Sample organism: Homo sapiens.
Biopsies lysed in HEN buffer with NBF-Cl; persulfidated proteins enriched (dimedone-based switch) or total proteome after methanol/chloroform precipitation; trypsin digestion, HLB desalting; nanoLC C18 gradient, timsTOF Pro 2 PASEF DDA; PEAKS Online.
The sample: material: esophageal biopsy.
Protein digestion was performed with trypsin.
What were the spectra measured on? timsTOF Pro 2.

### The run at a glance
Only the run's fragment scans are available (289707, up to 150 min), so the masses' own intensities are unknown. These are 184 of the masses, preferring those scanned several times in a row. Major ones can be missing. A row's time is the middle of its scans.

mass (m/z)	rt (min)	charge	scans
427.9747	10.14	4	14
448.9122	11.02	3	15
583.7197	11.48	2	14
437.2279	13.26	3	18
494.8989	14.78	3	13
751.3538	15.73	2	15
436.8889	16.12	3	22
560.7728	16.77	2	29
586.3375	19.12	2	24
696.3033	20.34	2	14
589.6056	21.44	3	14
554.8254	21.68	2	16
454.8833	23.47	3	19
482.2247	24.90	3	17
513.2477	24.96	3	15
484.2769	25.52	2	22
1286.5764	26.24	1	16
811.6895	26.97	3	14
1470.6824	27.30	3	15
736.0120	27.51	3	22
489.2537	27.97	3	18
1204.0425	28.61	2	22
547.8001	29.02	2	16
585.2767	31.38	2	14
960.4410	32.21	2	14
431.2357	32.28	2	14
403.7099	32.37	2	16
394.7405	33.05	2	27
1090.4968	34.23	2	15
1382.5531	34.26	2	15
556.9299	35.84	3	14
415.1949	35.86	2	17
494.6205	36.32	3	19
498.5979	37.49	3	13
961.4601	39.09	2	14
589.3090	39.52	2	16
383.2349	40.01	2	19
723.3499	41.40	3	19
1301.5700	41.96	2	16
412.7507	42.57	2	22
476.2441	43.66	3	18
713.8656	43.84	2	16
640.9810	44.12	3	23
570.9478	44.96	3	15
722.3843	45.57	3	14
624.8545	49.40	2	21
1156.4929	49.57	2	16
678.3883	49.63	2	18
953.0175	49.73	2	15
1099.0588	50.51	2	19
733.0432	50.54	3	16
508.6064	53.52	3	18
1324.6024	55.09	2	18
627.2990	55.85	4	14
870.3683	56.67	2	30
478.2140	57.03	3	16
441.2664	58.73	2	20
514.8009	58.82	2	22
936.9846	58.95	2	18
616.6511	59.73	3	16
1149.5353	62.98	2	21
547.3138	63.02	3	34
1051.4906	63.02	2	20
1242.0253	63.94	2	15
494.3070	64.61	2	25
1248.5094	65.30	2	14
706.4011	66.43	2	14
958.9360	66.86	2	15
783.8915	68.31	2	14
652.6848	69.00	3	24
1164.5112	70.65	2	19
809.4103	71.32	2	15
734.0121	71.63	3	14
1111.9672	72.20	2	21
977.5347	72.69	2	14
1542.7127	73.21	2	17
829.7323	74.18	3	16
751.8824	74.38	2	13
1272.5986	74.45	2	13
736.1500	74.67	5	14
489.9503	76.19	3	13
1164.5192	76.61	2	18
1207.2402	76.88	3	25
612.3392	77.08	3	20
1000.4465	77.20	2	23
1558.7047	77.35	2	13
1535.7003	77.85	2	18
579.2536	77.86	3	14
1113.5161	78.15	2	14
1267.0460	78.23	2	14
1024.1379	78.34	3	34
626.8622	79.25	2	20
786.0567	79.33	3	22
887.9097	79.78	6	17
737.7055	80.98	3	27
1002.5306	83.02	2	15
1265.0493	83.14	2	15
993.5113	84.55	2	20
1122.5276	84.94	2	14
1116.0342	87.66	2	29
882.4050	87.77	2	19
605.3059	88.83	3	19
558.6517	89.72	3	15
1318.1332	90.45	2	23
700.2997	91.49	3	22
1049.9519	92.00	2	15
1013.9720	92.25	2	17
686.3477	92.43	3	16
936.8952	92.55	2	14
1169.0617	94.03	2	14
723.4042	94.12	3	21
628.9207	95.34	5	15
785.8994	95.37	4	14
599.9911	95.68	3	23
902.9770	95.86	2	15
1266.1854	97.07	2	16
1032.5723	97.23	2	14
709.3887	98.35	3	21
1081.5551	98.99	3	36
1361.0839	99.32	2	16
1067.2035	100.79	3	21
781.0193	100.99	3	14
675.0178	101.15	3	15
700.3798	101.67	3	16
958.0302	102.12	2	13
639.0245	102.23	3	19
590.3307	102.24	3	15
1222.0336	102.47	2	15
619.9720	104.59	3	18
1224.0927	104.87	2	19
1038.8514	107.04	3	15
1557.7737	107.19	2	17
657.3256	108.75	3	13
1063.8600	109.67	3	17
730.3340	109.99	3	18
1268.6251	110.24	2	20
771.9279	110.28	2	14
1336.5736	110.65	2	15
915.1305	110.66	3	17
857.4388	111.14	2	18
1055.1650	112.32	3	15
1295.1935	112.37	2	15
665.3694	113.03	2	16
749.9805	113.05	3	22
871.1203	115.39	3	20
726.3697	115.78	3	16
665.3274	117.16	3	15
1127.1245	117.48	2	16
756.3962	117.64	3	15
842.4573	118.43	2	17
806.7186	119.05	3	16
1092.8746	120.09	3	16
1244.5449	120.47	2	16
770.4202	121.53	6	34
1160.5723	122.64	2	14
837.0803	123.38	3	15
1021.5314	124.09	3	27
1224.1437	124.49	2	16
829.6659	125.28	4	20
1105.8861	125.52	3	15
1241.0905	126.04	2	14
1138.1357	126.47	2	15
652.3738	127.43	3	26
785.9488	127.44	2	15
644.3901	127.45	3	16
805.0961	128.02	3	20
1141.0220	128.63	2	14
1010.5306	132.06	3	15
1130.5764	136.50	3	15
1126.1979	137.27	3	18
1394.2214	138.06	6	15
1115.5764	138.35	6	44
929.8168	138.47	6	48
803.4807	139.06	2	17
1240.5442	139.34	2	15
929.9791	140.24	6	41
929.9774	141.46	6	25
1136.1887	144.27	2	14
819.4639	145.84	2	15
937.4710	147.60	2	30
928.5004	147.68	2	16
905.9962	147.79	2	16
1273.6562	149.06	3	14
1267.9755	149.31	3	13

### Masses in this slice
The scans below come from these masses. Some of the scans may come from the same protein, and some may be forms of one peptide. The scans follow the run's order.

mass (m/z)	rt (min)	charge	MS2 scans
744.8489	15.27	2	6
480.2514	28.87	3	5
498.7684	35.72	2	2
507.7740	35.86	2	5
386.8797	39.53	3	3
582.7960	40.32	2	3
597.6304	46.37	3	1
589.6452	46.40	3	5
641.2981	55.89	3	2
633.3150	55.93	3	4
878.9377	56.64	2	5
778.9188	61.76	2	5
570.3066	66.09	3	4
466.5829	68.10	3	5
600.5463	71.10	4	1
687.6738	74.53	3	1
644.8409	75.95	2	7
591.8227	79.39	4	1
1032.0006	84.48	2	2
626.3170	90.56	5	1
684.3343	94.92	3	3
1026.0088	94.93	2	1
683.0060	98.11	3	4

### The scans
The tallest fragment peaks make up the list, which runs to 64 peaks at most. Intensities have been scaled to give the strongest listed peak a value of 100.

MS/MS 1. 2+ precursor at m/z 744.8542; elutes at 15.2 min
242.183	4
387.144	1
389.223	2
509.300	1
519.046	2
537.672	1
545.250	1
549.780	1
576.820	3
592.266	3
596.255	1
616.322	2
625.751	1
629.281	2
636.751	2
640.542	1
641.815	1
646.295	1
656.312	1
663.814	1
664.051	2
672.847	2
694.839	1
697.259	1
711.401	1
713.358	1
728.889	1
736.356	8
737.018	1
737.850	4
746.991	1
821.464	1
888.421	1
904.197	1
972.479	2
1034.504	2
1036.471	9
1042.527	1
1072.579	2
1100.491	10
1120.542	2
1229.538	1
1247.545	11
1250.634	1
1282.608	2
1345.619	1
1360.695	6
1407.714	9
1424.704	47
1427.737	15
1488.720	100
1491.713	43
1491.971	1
Identified fragments: no ion series assigned
Suggested sequence: not identified

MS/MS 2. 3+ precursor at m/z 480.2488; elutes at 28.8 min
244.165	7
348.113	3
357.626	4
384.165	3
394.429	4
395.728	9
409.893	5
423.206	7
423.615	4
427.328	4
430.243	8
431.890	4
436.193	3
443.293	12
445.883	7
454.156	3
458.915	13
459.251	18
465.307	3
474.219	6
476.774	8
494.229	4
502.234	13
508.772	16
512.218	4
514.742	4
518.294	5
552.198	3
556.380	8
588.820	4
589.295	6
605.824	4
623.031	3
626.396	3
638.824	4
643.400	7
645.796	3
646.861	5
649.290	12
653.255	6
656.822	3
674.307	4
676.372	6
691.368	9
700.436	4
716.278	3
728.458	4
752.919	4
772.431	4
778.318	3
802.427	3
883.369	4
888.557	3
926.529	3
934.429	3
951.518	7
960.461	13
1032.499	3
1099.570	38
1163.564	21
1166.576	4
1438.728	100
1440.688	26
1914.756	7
Identified fragments:
m/z 244.17: y2+ +PK
m/z 443.29: y4+ +KA
m/z 556.38: y5+ +I
m/z 395.73: y7++ +M(ox)S
m/z 508.77: y9++ +PE
m/z 1163.56: y10+ +M(ox)
m/z 423.21: b3+ +FKM(ox)
m/z 649.29: b5+ +PE
m/z 883.37: b7+ +M(ox)S
m/z 626.40: y6-NH3+
m/z 772.43: y7-H2O+
m/z 476.77: y9-CH4SO++
m/z 778.32: b6-H2O+
m/z 589.30: b10-H2O++
m/z 458.92: precursor-CH4SO+++
m/z 502.23: int. KM(ox)PE
m/z 459.25: precursor-CH4SO+++ isotope
Suggested sequence: FKM(ox)PEM(ox)SIKAPK, probability 99%
Protein: Neuroblast differentiation-associated protein AHNAK (AHNAK, Q09666)

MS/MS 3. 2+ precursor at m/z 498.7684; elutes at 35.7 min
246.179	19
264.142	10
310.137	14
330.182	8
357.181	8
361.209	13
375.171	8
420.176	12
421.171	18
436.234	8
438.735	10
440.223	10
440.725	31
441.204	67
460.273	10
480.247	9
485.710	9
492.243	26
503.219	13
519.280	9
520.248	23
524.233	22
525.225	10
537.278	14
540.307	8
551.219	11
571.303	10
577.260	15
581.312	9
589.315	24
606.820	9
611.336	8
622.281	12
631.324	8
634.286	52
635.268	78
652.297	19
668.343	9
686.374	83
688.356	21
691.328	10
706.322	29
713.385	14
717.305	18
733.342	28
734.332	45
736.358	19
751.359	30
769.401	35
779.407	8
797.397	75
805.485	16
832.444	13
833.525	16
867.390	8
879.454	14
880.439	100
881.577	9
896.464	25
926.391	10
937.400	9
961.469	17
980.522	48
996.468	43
Identified fragments:
m/z 246.18: y2+ +VK
m/z 361.21: y3+ +D
m/z 460.27: y4+ +V
m/z 589.32: y5+ +E
m/z 686.37: y6+ +P
m/z 769.40: y7+ +T(-h2o)
m/z 751.36: b7+
m/z 571.30: y5-H2O+
m/z 879.45: y8-H2O+
m/z 880.44: y8-NH3+
m/z 440.22: y8-H2O++
m/z 440.73: y8-NH3++
m/z 733.34: b7-H2O+
m/z 734.33: b7-NH3+
m/z 310.14: int. T(-h2o)PE
Suggested sequence: VQT(-h2o)PEVDVK, probability 90%
Protein: Neuroblast differentiation-associated protein AHNAK (AHNAK, Q09666)

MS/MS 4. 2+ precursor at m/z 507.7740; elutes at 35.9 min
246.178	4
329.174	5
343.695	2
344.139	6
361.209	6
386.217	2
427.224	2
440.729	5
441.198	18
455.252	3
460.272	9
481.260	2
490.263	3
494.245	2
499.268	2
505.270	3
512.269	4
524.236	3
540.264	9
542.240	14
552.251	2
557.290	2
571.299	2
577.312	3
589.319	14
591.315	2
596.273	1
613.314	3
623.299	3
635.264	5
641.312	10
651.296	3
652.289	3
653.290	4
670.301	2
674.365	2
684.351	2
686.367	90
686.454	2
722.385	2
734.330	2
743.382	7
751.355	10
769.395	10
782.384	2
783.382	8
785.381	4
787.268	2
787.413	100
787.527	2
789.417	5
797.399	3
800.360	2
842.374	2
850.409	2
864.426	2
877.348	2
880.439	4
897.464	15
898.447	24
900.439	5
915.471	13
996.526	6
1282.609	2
Relative to scan 3, this peptide measures about 18.01 Da heavier. The peaks in common include scan 3's y2+, y3+, y4+, y5+ and y6+. Moved by the same mass: that scan's y7+ to 787.41.
Identified fragments:
m/z 246.18: y2+ +VK
m/z 361.21: y3+ +D
m/z 460.27: y4+ +V
m/z 589.32: y5+ +E
m/z 686.37: y6+ +P
m/z 343.70: y6++
m/z 787.41: y7+ +T
m/z 915.47: y8+ +Q
m/z 329.17: b3+ +VQT
m/z 571.30: y5-H2O+
m/z 769.40: y7-H2O+
m/z 897.46: y8-H2O+
m/z 898.45: y8-NH3+
m/z 751.36: b7-H2O+
m/z 850.41: b8-H2O+
m/z 499.27: precursor-NH3++
m/z 441.20: int. PEVD
m/z 540.26: int. PEVDV
Suggested sequence: VQTPEVDVK, probability 99%
Protein: Neuroblast differentiation-associated protein AHNAK (AHNAK, Q09666)

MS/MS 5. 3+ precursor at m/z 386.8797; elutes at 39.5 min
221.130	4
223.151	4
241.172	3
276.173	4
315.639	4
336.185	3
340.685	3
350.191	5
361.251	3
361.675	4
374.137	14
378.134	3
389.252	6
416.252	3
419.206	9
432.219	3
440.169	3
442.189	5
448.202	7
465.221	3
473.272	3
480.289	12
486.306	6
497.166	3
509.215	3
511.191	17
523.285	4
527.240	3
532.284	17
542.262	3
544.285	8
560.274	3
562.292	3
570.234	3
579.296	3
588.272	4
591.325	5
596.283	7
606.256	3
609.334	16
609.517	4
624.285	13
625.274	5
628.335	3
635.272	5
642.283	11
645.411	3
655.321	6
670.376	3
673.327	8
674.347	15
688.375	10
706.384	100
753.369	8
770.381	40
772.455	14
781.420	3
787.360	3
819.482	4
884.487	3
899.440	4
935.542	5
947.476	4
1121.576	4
Identified fragments:
m/z 544.29: y4+
m/z 673.33: y5+ +E
m/z 770.38: y6+ +P
m/z 276.17: b2+ +FK
m/z 389.25: b3+ +I
m/z 486.31: b4+ +P
m/z 899.44: b7+ +EM(ox)H
m/z 480.29: y4-CH4SO+
m/z 609.33: y5-CH4SO+
m/z 655.32: y5-H2O+
m/z 706.38: y6-CH4SO+
m/z 753.37: y6-NH3+
m/z 361.25: a3+
Suggested sequence: FKIPEM(ox)HLK, probability 99%
Protein: Neuroblast differentiation-associated protein AHNAK (AHNAK, Q09666)

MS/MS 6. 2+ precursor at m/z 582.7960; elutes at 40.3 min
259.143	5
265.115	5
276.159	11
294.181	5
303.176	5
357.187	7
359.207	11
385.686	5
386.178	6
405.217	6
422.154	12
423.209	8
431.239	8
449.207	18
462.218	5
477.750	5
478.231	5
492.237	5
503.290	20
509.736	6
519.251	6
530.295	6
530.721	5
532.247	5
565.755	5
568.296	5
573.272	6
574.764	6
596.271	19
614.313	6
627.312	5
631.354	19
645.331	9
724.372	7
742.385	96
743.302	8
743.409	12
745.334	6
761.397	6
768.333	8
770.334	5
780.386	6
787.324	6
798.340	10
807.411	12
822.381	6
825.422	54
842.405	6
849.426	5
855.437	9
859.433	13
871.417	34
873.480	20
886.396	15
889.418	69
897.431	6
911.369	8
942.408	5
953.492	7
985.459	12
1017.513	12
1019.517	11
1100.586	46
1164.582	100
Identified fragments:
m/z 294.18: y2+ +FK
m/z 431.24: y3+ +H
m/z 645.33: y5+ +DV
m/z 742.39: y6+ +P
m/z 889.42: y7+ +M(ox)
m/z 1017.51: y8+ +K
m/z 423.21: b3+ +FKM(ox)
m/z 871.42: b7+
m/z 509.74: b8++ +F
m/z 724.37: y6-H2O+
m/z 825.42: y7-CH4SO+
m/z 259.14: b2-NH3+
m/z 359.21: b3-CH4SO+
m/z 807.41: b7-CH4SO+
m/z 1164.58: precursor+
Suggested sequence: FKM(ox)PDVHFK, probability 99%
Protein: Neuroblast differentiation-associated protein AHNAK (AHNAK, Q09666)

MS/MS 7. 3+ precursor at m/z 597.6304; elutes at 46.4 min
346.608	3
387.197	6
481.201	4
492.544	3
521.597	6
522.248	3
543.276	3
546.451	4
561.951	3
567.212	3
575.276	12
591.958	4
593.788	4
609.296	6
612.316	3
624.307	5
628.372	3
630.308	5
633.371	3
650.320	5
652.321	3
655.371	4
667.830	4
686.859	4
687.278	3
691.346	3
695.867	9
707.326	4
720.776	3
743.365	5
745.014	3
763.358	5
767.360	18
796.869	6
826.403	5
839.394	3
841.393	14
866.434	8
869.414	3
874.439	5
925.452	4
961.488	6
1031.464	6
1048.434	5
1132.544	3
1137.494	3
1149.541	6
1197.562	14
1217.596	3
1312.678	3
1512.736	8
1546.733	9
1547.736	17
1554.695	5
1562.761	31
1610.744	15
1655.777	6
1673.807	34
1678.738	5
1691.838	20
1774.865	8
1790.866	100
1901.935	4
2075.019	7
Identified fragments:
m/z 628.37: y5+
m/z 767.36: y6+ +D(al)
m/z 866.43: y7+ +V
m/z 1149.54: y10+ +GPE
m/z 575.28: y10++
m/z 695.87: y12++ +LK
m/z 1562.76: y14+ +GD
m/z 521.60: y14+++
m/z 1691.84: y15+ +E
m/z 925.45: b9+
m/z 1547.74: b14+
m/z 1132.54: y10-NH3+
m/z 630.31: y11-H2O++
m/z 686.86: y12-H2O++
m/z 1673.81: y15-H2O+
m/z 591.96: precursor-NH3+++
Suggested sequence: VEGDLKGPEVDIRDPK with an aluminium ion in place of three protons (+23.958 Da) (unlocalised), probability 90%
Protein: Neuroblast differentiation-associated protein AHNAK (AHNAK, Q09666)

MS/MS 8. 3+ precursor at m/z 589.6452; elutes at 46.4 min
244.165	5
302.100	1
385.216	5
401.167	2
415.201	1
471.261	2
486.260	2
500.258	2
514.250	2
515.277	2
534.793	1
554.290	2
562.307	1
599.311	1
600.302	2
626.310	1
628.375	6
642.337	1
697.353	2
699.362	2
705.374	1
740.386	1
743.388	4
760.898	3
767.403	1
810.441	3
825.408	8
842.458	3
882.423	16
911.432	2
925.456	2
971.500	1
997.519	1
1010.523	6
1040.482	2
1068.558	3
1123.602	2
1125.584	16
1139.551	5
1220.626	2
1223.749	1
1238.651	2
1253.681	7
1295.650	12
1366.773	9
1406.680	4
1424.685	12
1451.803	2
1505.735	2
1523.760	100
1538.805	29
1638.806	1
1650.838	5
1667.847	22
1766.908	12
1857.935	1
Compared with scan 7, this peptide measures about 23.96 Da lighter. Shared peaks include scan 7's b9+ and y5+. Shifted by that mass: that scan's b14+ to 1523.76, y6+ to 743.39, y10+ to 1125.58, y14+ to 1538.81, y15+ to 1667.85.
Identified fragments:
m/z 244.17: y2+ +PK
m/z 628.38: y5+ +IRD
m/z 743.39: y6+ +D
m/z 842.46: y7+ +V
m/z 971.50: y8+ +E
m/z 486.26: y8++
m/z 1068.56: y9+ +P
m/z 534.79: y9++
m/z 1125.58: y10+ +G
m/z 1253.68: y11+ +K
m/z 1366.77: y12+ +L
m/z 1538.81: y14+ +GD
m/z 1667.85: y15+ +E
m/z 401.17: b4+
m/z 514.25: b5+ +L
m/z 642.34: b6+ +K
m/z 699.36: b7+ +G
m/z 925.46: b9+ +PE
m/z 1139.55: b11+ +VD
m/z 1523.76: b14+ +IRD
m/z 554.29: y10-H2O++
m/z 760.90: y14-H2O++
m/z 1650.84: y15-NH3+
m/z 825.41: y15-H2O++
m/z 1505.74: b14-H2O+
m/z 1766.91: precursor+
m/z 385.22: int. DIR
Suggested sequence: VEGDLKGPEVDIRDPK, probability 99%
Protein: Neuroblast differentiation-associated protein AHNAK (AHNAK, Q09666)

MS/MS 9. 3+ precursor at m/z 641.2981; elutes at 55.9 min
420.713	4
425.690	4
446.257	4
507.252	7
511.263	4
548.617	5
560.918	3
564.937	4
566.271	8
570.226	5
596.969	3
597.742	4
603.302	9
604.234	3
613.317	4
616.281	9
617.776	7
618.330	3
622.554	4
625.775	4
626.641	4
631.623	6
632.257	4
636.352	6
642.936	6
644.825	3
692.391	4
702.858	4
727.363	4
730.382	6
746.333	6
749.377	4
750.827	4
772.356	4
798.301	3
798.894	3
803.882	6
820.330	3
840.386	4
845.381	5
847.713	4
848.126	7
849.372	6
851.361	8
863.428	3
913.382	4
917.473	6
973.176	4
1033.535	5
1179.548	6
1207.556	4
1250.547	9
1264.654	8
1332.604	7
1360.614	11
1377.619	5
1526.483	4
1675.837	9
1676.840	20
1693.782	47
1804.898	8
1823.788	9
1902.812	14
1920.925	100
Identified fragments: no ion series assigned
Suggested sequence: none found

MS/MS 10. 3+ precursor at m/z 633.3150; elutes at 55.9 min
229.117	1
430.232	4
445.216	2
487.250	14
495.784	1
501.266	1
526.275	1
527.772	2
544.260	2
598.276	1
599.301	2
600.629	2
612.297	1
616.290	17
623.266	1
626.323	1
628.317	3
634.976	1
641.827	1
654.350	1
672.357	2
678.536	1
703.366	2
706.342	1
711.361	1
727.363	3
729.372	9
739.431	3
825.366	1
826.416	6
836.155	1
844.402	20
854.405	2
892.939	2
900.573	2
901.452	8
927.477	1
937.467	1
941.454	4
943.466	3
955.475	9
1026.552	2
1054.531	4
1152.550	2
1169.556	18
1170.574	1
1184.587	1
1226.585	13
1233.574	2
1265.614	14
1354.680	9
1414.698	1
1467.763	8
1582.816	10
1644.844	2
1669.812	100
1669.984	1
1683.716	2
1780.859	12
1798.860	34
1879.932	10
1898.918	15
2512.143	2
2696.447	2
Identified fragments:
m/z 430.23: y4+
m/z 487.25: y5+ +G
m/z 616.29: y6+ +E
m/z 844.40: y8+ +DI
m/z 943.47: y9+ +V
m/z 1226.59: y12+ +GPE
m/z 1354.68: y13+ +K
m/z 1467.76: y14+ +L
m/z 1669.81: y16+ +SD
m/z 1798.86: y17+ +E
m/z 229.12: b2+ +VE
m/z 544.26: b5+ +SDL
m/z 672.36: b6+ +K
m/z 729.37: b7+ +G
m/z 826.42: b8+ +P
m/z 955.48: b9+ +E
m/z 1054.53: b10+ +V
m/z 527.77: b10++
m/z 1169.56: b11+ +D
m/z 641.83: b12++ +I
m/z 706.34: b13++ +E
m/z 598.28: y6-H2O+
m/z 1780.86: y17-H2O+
m/z 654.35: b6-H2O+
m/z 711.36: b7-H2O+
m/z 937.47: b9-H2O+
m/z 1152.55: b11-NH3+
m/z 1265.61: b12-NH3+
m/z 927.48: a9+
Suggested sequence: VESDLKGPEVDIEGPEGK, probability 99%
Protein: Neuroblast differentiation-associated protein AHNAK (AHNAK, Q09666)

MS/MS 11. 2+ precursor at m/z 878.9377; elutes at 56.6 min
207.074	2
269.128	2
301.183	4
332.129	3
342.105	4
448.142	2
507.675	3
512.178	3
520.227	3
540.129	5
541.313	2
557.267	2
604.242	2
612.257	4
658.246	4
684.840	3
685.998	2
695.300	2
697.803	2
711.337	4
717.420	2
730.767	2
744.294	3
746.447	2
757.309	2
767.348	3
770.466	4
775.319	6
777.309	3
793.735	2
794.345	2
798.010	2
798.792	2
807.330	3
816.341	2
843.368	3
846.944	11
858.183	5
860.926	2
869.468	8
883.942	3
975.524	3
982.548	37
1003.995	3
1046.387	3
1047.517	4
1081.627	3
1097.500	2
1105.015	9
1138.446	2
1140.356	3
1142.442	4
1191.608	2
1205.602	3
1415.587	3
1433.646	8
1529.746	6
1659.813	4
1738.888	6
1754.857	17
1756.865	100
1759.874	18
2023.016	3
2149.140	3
Identified fragments:
m/z 301.18: y3+ +GPK
m/z 770.47: y7+
m/z 982.55: y9+ +PD
m/z 1081.63: y10+ +V
m/z 541.31: y10++
m/z 775.32: b7+
m/z 612.26: b6-CH4SO+
m/z 658.25: b6-H2O+
m/z 757.31: b7-H2O+
m/z 1756.87: precursor+
Suggested sequence: VEGDM(ox)QVPDLDIKGPK, probability 90%
Protein: Neuroblast differentiation-associated protein AHNAK (AHNAK, Q09666)

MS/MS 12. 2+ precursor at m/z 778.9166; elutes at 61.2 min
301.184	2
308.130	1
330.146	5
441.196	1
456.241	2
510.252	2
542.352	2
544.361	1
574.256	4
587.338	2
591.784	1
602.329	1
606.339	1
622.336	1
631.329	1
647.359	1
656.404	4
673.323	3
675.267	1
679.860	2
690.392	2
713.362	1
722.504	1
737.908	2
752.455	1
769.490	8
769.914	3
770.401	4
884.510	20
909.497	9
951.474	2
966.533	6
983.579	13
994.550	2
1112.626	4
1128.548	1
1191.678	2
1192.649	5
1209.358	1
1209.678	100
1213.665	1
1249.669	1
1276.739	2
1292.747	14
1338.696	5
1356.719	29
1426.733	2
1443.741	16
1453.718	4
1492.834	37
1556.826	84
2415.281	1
Identified fragments:
m/z 301.18: y3+ +GPK
m/z 656.40: y6+ +NLK
m/z 769.49: y7+ +L
m/z 884.51: y8+ +D
m/z 983.58: y9+ +V
m/z 1112.63: y10+ +E
m/z 1209.68: y11+ +P
m/z 1356.72: y12+ +M(ox)
m/z 1443.74: y13+ +S
m/z 574.26: b5+
m/z 673.32: b6+ +V
m/z 1128.55: b10+
m/z 752.46: y7-NH3+
m/z 1191.68: y11-H2O+
m/z 1192.65: y11-NH3+
m/z 1338.70: y12-H2O+
m/z 1426.73: y13-NH3+
m/z 713.36: y13-H2O++
m/z 330.15: b3-H2O+
m/z 510.25: b5-CH4SO+
m/z 951.47: b9-CH4SO+
m/z 1249.67: b12-CH4SO+
m/z 769.91: precursor-H2O++
m/z 770.40: precursor-NH3++
m/z 1556.83: precursor+
m/z 441.20: int. PEVD
m/z 456.24: int. DLNL
Suggested sequence: ISM(ox)PEVDLNLKGPK, probability 99%
Protein: Neuroblast differentiation-associated protein AHNAK (AHNAK, Q09666)

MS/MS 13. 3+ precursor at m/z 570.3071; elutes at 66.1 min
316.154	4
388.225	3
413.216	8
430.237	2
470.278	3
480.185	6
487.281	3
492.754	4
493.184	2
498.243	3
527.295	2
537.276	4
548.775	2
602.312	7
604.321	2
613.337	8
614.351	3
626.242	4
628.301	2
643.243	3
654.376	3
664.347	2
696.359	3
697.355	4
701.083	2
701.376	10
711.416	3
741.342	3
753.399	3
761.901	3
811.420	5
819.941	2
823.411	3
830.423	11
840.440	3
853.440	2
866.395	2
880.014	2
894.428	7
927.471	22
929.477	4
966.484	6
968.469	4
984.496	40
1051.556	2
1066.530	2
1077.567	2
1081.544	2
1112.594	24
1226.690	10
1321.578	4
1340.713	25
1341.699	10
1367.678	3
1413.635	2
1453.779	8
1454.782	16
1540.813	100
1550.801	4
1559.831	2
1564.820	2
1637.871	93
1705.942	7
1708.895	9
Identified fragments:
m/z 388.23: y4+
m/z 487.28: y5+ +V
m/z 602.31: y6+ +D
m/z 701.38: y7+ +V
m/z 830.42: y8+ +E
m/z 927.47: y9+ +P
m/z 984.50: y10+ +G
m/z 492.75: y10++
m/z 1112.59: y11+ +K
m/z 613.34: y12++ +I
m/z 1340.71: y13+ +D
m/z 1453.78: y14+ +L
m/z 1540.81: y15+ +S
m/z 1637.87: y16+ +P
m/z 966.48: y10-H2O+
m/z 761.90: y15-H2O++
m/z 696.36: b14-NH3++
m/z 1708.90: precursor+
m/z 654.38: int. PSLDIK
Suggested sequence: APSLDIKGPEVDVSGPK, probability 99%
Protein: Neuroblast differentiation-associated protein AHNAK (AHNAK, Q09666)

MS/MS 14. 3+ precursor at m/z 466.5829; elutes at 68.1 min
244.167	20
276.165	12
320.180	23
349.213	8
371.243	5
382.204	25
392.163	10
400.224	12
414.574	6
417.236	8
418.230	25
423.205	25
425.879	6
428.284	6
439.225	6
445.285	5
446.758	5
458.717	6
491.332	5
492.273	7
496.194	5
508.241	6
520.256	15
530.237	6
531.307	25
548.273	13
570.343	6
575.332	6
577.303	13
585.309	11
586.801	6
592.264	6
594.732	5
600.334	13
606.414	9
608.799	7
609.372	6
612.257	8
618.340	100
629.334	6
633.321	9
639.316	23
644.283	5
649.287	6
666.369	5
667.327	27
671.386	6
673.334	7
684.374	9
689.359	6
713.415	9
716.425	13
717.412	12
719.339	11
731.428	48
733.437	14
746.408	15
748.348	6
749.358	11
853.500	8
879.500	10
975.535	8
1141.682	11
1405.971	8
Identified fragments:
m/z 244.17: y2+ +PK
m/z 418.23: y4+ +SS
m/z 531.31: y5+ +I
m/z 618.34: y6+ +S
m/z 731.43: y7+ +L
m/z 975.54: y9+ +PF
m/z 423.21: b3+ +FKM(ox)
m/z 520.26: b4+ +P
m/z 667.33: b5+ +F
m/z 400.22: y4-H2O+
m/z 600.33: y6-H2O+
m/z 713.42: y7-H2O+
m/z 392.16: int. M(ox)PF
Suggested sequence: FKM(ox)PFLSISSPK, probability 99%
Protein: Neuroblast differentiation-associated protein AHNAK (AHNAK, Q09666)

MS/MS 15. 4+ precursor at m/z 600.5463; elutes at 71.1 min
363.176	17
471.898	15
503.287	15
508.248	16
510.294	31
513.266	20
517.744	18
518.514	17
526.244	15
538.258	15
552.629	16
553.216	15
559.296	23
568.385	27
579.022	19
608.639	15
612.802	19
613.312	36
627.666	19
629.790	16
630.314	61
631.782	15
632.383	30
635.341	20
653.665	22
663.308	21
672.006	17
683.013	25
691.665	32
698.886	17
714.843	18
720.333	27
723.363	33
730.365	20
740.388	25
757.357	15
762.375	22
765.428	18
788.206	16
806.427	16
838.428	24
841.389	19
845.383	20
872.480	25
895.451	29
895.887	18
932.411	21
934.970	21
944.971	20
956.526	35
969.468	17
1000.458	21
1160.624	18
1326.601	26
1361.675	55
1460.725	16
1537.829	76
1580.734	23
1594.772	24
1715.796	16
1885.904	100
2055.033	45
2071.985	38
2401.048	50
Identified fragments:
m/z 632.38: y5+
m/z 612.80: y10++
m/z 1361.68: y11+ +H
m/z 1460.73: y12+ +V
m/z 895.45: y15++ +DVD
m/z 2071.99: y18+ +NAP
m/z 513.27: b5+
m/z 1160.62: y10-CH4SO+
m/z 934.97: y16-H2O++
Suggested sequence: VDINAPDVDVHGPDWHLKM(ox)PK, probability 90%
Protein: Neuroblast differentiation-associated protein AHNAK (AHNAK, Q09666)

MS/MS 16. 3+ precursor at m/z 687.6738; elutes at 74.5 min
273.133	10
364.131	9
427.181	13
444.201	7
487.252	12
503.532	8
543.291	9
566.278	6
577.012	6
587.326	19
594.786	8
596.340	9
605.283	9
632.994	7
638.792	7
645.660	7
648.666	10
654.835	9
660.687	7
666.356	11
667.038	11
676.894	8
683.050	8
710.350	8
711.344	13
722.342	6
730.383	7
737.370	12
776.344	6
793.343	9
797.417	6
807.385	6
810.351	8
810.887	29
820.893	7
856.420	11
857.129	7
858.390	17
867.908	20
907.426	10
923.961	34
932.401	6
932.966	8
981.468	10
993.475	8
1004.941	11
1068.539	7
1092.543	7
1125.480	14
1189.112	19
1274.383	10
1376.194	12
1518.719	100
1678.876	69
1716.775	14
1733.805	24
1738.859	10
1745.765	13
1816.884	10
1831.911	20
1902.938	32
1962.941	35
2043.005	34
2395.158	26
Identified fragments:
m/z 587.33: y4+
m/z 856.42: y7+ +GPD
m/z 993.48: y8+ +H
m/z 1092.54: y9+ +V
m/z 711.34: y12++ +DVD
m/z 1518.72: y13+ +P
m/z 1733.81: y15+ +NT
m/z 923.96: y16++ +I
m/z 981.47: y17++ +D
m/z 1068.54: b10+
m/z 1716.78: y15-NH3+
m/z 858.39: y15-H2O++
m/z 594.79: b11-NH3++
m/z 427.18: int. PDVD
Suggested sequence: VDINTPDVDVHGPDW(kyn)HLK, probability 85%; else none of these, probability 15%
Protein: Neuroblast differentiation-associated protein AHNAK (AHNAK, Q09666)

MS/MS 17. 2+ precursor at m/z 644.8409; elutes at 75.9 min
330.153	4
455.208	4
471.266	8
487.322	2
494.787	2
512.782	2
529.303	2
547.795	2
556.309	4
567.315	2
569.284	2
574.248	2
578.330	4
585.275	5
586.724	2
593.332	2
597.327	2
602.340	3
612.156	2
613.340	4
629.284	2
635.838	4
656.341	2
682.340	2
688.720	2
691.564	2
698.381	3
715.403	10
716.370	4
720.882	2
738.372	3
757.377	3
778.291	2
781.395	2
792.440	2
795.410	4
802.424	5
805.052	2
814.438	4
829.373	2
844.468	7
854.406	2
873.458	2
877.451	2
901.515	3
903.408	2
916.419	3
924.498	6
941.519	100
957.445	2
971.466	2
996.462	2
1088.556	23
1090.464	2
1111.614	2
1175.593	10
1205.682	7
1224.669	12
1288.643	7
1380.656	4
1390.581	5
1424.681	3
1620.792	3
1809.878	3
Identified fragments:
m/z 487.32: y4+
m/z 602.34: y5+ +D
m/z 844.47: y7+ +EI
m/z 941.52: y8+ +P
m/z 471.27: y8++
m/z 1088.56: y9+ +M(ox)
m/z 1175.59: y10+ +S
m/z 574.25: b5+
m/z 924.50: y8-NH3+
m/z 635.84: precursor-H2O++
m/z 455.21: int. PEID
Suggested sequence: ISM(ox)PEIDLNLK, probability 99%
Protein: Neuroblast differentiation-associated protein AHNAK (AHNAK, Q09666)

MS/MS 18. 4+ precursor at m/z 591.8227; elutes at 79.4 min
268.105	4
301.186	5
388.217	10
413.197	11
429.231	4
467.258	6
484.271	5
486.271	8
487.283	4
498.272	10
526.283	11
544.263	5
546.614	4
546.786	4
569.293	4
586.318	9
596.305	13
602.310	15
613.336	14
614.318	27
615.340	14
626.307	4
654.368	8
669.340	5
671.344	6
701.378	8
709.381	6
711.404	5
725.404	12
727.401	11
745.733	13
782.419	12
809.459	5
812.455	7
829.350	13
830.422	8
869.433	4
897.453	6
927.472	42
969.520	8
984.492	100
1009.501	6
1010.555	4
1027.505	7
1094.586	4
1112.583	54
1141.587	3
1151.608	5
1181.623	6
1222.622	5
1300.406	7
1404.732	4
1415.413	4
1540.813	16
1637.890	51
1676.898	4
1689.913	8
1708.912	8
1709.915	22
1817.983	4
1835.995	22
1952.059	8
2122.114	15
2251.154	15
Compared with scan 13, this peptide measures about 655.36 Da heavier. Shared peaks include scan 13's y7+, y8+, y9+, y10+, y11+, y12++, y15+ and y16+.
Identified fragments:
m/z 301.19: y3+ +GPK
m/z 388.22: y4+ +S
m/z 487.28: y5+ +V
m/z 602.31: y6+ +D
m/z 701.38: y7+ +V
m/z 830.42: y8+ +E
m/z 927.47: y9+ +P
m/z 984.49: y10+ +G
m/z 1112.58: y11+ +K
m/z 613.34: y12++ +I
m/z 1540.81: y15+ +SLD
m/z 1637.89: y16+ +P
m/z 1708.91: y17+ +A
m/z 2122.11: y21+
m/z 2251.15: y22+ +E
m/z 727.40: b7+
m/z 1094.59: y11-H2O+
m/z 709.38: b7-H2O+
m/z 413.20: int. PSLD
m/z 429.23: int. SLDI
m/z 526.28: int. PSLDI
Suggested sequence: LEGDIKAPSLDIKGPEVDVSGPK, probability 99%
Protein: Neuroblast differentiation-associated protein AHNAK (AHNAK, Q09666)

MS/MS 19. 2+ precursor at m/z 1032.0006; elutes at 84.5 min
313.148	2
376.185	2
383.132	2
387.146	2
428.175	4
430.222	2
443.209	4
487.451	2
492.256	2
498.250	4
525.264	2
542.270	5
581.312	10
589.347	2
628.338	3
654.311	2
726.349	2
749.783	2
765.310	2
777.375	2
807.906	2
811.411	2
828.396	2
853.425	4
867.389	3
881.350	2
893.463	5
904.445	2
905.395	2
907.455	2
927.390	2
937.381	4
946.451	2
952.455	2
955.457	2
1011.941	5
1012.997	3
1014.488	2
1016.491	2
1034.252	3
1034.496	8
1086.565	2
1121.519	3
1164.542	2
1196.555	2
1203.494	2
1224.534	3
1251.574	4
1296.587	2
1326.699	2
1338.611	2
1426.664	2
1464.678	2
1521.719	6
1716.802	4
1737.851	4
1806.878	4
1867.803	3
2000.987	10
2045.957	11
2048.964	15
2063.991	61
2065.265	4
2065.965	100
Identified fragments: no ion series assigned
Suggested sequence: not identified

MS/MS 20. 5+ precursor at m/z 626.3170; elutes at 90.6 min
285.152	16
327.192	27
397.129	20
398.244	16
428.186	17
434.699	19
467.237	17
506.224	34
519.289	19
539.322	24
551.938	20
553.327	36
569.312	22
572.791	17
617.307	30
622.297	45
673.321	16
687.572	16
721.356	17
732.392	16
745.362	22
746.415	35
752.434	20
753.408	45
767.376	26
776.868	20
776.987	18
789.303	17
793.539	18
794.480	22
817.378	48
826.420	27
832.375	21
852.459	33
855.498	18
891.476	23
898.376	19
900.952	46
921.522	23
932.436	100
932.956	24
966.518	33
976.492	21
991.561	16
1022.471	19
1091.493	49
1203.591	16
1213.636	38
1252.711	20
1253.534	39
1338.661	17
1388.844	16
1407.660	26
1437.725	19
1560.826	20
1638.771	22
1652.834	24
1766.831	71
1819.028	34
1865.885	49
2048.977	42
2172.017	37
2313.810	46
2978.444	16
Identified fragments:
m/z 519.29: y4+
m/z 746.42: y6+ +NL
m/z 572.79: y9++ +PDW
m/z 1338.66: y11+ +HG
m/z 1437.73: y12+ +V
m/z 776.87: y13++ +D
m/z 826.42: y14++ +V
m/z 1766.83: y15+ +D
m/z 932.44: y16++ +P
m/z 2048.98: y18+ +NA
m/z 721.36: y19+++ +L
m/z 753.41: b7+
m/z 852.46: b8+ +V
m/z 966.52: b9+ +N
Suggested sequence: VDIKAPEVNLNAPDVDVHGPDWNLKM(ox)PK, probability 90%
Protein: Neuroblast differentiation-associated protein AHNAK (AHNAK, Q09666)

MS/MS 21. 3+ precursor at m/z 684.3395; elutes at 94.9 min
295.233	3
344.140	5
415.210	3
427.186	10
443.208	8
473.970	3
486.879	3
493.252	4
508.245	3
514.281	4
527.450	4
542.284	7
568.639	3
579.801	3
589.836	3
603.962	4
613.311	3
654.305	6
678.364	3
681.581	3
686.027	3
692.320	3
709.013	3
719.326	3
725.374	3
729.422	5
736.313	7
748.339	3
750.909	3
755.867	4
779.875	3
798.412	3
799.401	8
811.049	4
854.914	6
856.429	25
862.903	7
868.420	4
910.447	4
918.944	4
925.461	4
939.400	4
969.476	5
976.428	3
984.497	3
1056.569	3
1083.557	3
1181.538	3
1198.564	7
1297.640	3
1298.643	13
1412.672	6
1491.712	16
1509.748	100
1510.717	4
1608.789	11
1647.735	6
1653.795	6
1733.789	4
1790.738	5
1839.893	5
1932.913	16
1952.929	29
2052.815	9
Identified fragments:
m/z 799.40: y6+
m/z 856.43: y7+ +G
m/z 984.50: y8+ +Q
m/z 1083.56: y9+ +V
m/z 1198.56: y10+ +D
m/z 1297.64: y11+ +V
m/z 1412.67: y12+ +D
m/z 1509.75: y13+ +P
m/z 1608.79: y14+ +V
m/z 918.94: y16++ +ID
m/z 443.21: b4+
m/z 542.28: b5+ +V
m/z 1181.54: y10-NH3+
m/z 1491.71: y13-H2O+
m/z 910.45: y16-NH3++
m/z 514.28: a5+
m/z 344.14: int. DID
m/z 654.31: int. PDVDVQ
Suggested sequence: VDIDVPDVDVQGPDW(kyn)HLK, probability 80%; else none of these, probability 20%
Protein: Neuroblast differentiation-associated protein AHNAK (AHNAK, Q09666), if the peptide is right

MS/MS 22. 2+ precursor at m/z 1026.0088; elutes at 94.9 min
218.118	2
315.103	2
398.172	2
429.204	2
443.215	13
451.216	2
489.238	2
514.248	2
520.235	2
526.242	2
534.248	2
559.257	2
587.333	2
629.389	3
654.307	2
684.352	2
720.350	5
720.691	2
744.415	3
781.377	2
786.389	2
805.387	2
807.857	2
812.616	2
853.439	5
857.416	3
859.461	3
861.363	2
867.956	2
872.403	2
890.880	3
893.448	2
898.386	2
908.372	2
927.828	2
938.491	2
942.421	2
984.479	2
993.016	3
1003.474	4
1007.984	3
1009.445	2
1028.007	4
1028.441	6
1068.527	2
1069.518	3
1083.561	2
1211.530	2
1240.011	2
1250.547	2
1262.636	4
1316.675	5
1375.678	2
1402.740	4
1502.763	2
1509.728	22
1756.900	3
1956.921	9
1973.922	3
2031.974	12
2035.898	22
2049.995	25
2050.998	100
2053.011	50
Identified fragments: no ion series assigned
Suggested sequence: no peptide assigned

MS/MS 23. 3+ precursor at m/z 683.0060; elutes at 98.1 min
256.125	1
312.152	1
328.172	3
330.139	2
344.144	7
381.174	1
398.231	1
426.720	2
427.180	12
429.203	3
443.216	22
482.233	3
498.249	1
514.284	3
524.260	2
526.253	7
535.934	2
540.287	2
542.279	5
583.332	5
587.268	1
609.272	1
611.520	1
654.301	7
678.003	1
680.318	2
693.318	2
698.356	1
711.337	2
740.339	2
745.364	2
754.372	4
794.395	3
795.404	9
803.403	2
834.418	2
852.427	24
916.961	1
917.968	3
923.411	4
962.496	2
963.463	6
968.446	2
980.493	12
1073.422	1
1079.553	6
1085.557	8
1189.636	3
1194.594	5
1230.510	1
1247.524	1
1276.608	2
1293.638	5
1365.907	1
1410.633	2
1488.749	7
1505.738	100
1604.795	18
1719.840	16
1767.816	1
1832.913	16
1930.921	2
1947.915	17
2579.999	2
Identified fragments:
m/z 583.33: y4+
m/z 698.36: y5+ +D
m/z 795.40: y6+ +P
m/z 852.43: y7+ +G
m/z 426.72: y7++
m/z 980.49: y8+ +Q
m/z 1079.55: y9+ +V
m/z 540.29: y9++
m/z 1194.59: y10+ +D
m/z 1293.64: y11+ +V
m/z 1505.74: y13+ +PD
m/z 1604.80: y14+ +V
m/z 1719.84: y15+ +D
m/z 1832.91: y16+ +I
m/z 916.96: y16++
m/z 1947.92: y17+ +D
m/z 443.22: b4+
m/z 542.28: b5+ +V
m/z 754.37: b7+ +PD
m/z 968.45: b9+ +VD
m/z 834.42: y7-H2O+
m/z 962.50: y8-H2O+
m/z 963.46: y8-NH3+
m/z 482.23: y8-NH3++
m/z 1276.61: y11-NH3+
m/z 794.40: y14-NH3++
m/z 1930.92: y17-NH3+
m/z 514.28: a5+
m/z 312.15: int. DVP
m/z 344.14: int. DID
m/z 427.18: int. DVPD
Suggested sequence: VDIDVPDVDVQGPDWHLK, probability 99%
Protein: Neuroblast differentiation-associated protein AHNAK (AHNAK, Q09666)

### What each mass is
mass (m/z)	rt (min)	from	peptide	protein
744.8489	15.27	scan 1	unassigned	-
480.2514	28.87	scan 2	FKM(ox)PEM(ox)SIKAPK	AHNAK
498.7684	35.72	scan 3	VQT(-h2o)PEVDVK	AHNAK
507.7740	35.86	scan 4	VQTPEVDVK	AHNAK
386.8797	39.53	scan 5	FKIPEM(ox)HLK	AHNAK
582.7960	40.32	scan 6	FKM(ox)PDVHFK	AHNAK
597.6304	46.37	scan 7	VEGDLKGPEVDIRDPK with an aluminium ion in place of three protons (+23.958 Da) (unlocalised)	AHNAK
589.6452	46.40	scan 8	VEGDLKGPEVDIRDPK	AHNAK
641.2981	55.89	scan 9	unassigned	-
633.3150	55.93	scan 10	VESDLKGPEVDIEGPEGK	AHNAK
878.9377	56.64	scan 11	VEGDM(ox)QVPDLDIKGPK	AHNAK
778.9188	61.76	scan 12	ISM(ox)PEVDLNLKGPK	AHNAK
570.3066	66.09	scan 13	APSLDIKGPEVDVSGPK	AHNAK
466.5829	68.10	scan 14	FKM(ox)PFLSISSPK	AHNAK
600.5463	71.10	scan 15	VDINAPDVDVHGPDWHLKM(ox)PK	AHNAK
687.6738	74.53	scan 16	VDINTPDVDVHGPDW(kyn)HLK	AHNAK
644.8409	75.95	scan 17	ISM(ox)PEIDLNLK	AHNAK
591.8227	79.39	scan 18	LEGDIKAPSLDIKGPEVDVSGPK	AHNAK
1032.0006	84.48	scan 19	unassigned	-
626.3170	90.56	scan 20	VDIKAPEVNLNAPDVDVHGPDWNLKM(ox)PK	AHNAK
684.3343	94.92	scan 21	VDIDVPDVDVQGPDW(kyn)HLK (uncertain)	AHNAK, if the peptide is right
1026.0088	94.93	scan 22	unassigned	-
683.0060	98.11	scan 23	VDIDVPDVDVQGPDWHLK	AHNAK

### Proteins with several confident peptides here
- Scans 2, 3, 4, 5, 6, 7, 8, 10, 11, 12, 13, 14, 15, 16, 17, 18, 20 and 23: 16 peptides of Neuroblast differentiation-associated protein AHNAK (AHNAK, Q09666). These scans cover residues 3293-3303, 3318-3340, 3364-3372, 3403-3414, 3449-3476, 3584-3604, 3733-3741, 3898-3913, 4129-4142, 4170-4187, 4484-4501, 4507-4515, 4618-4633, 4709-4720 and 4762-4779 of its 5890 residues. Scan 21 may belong here too.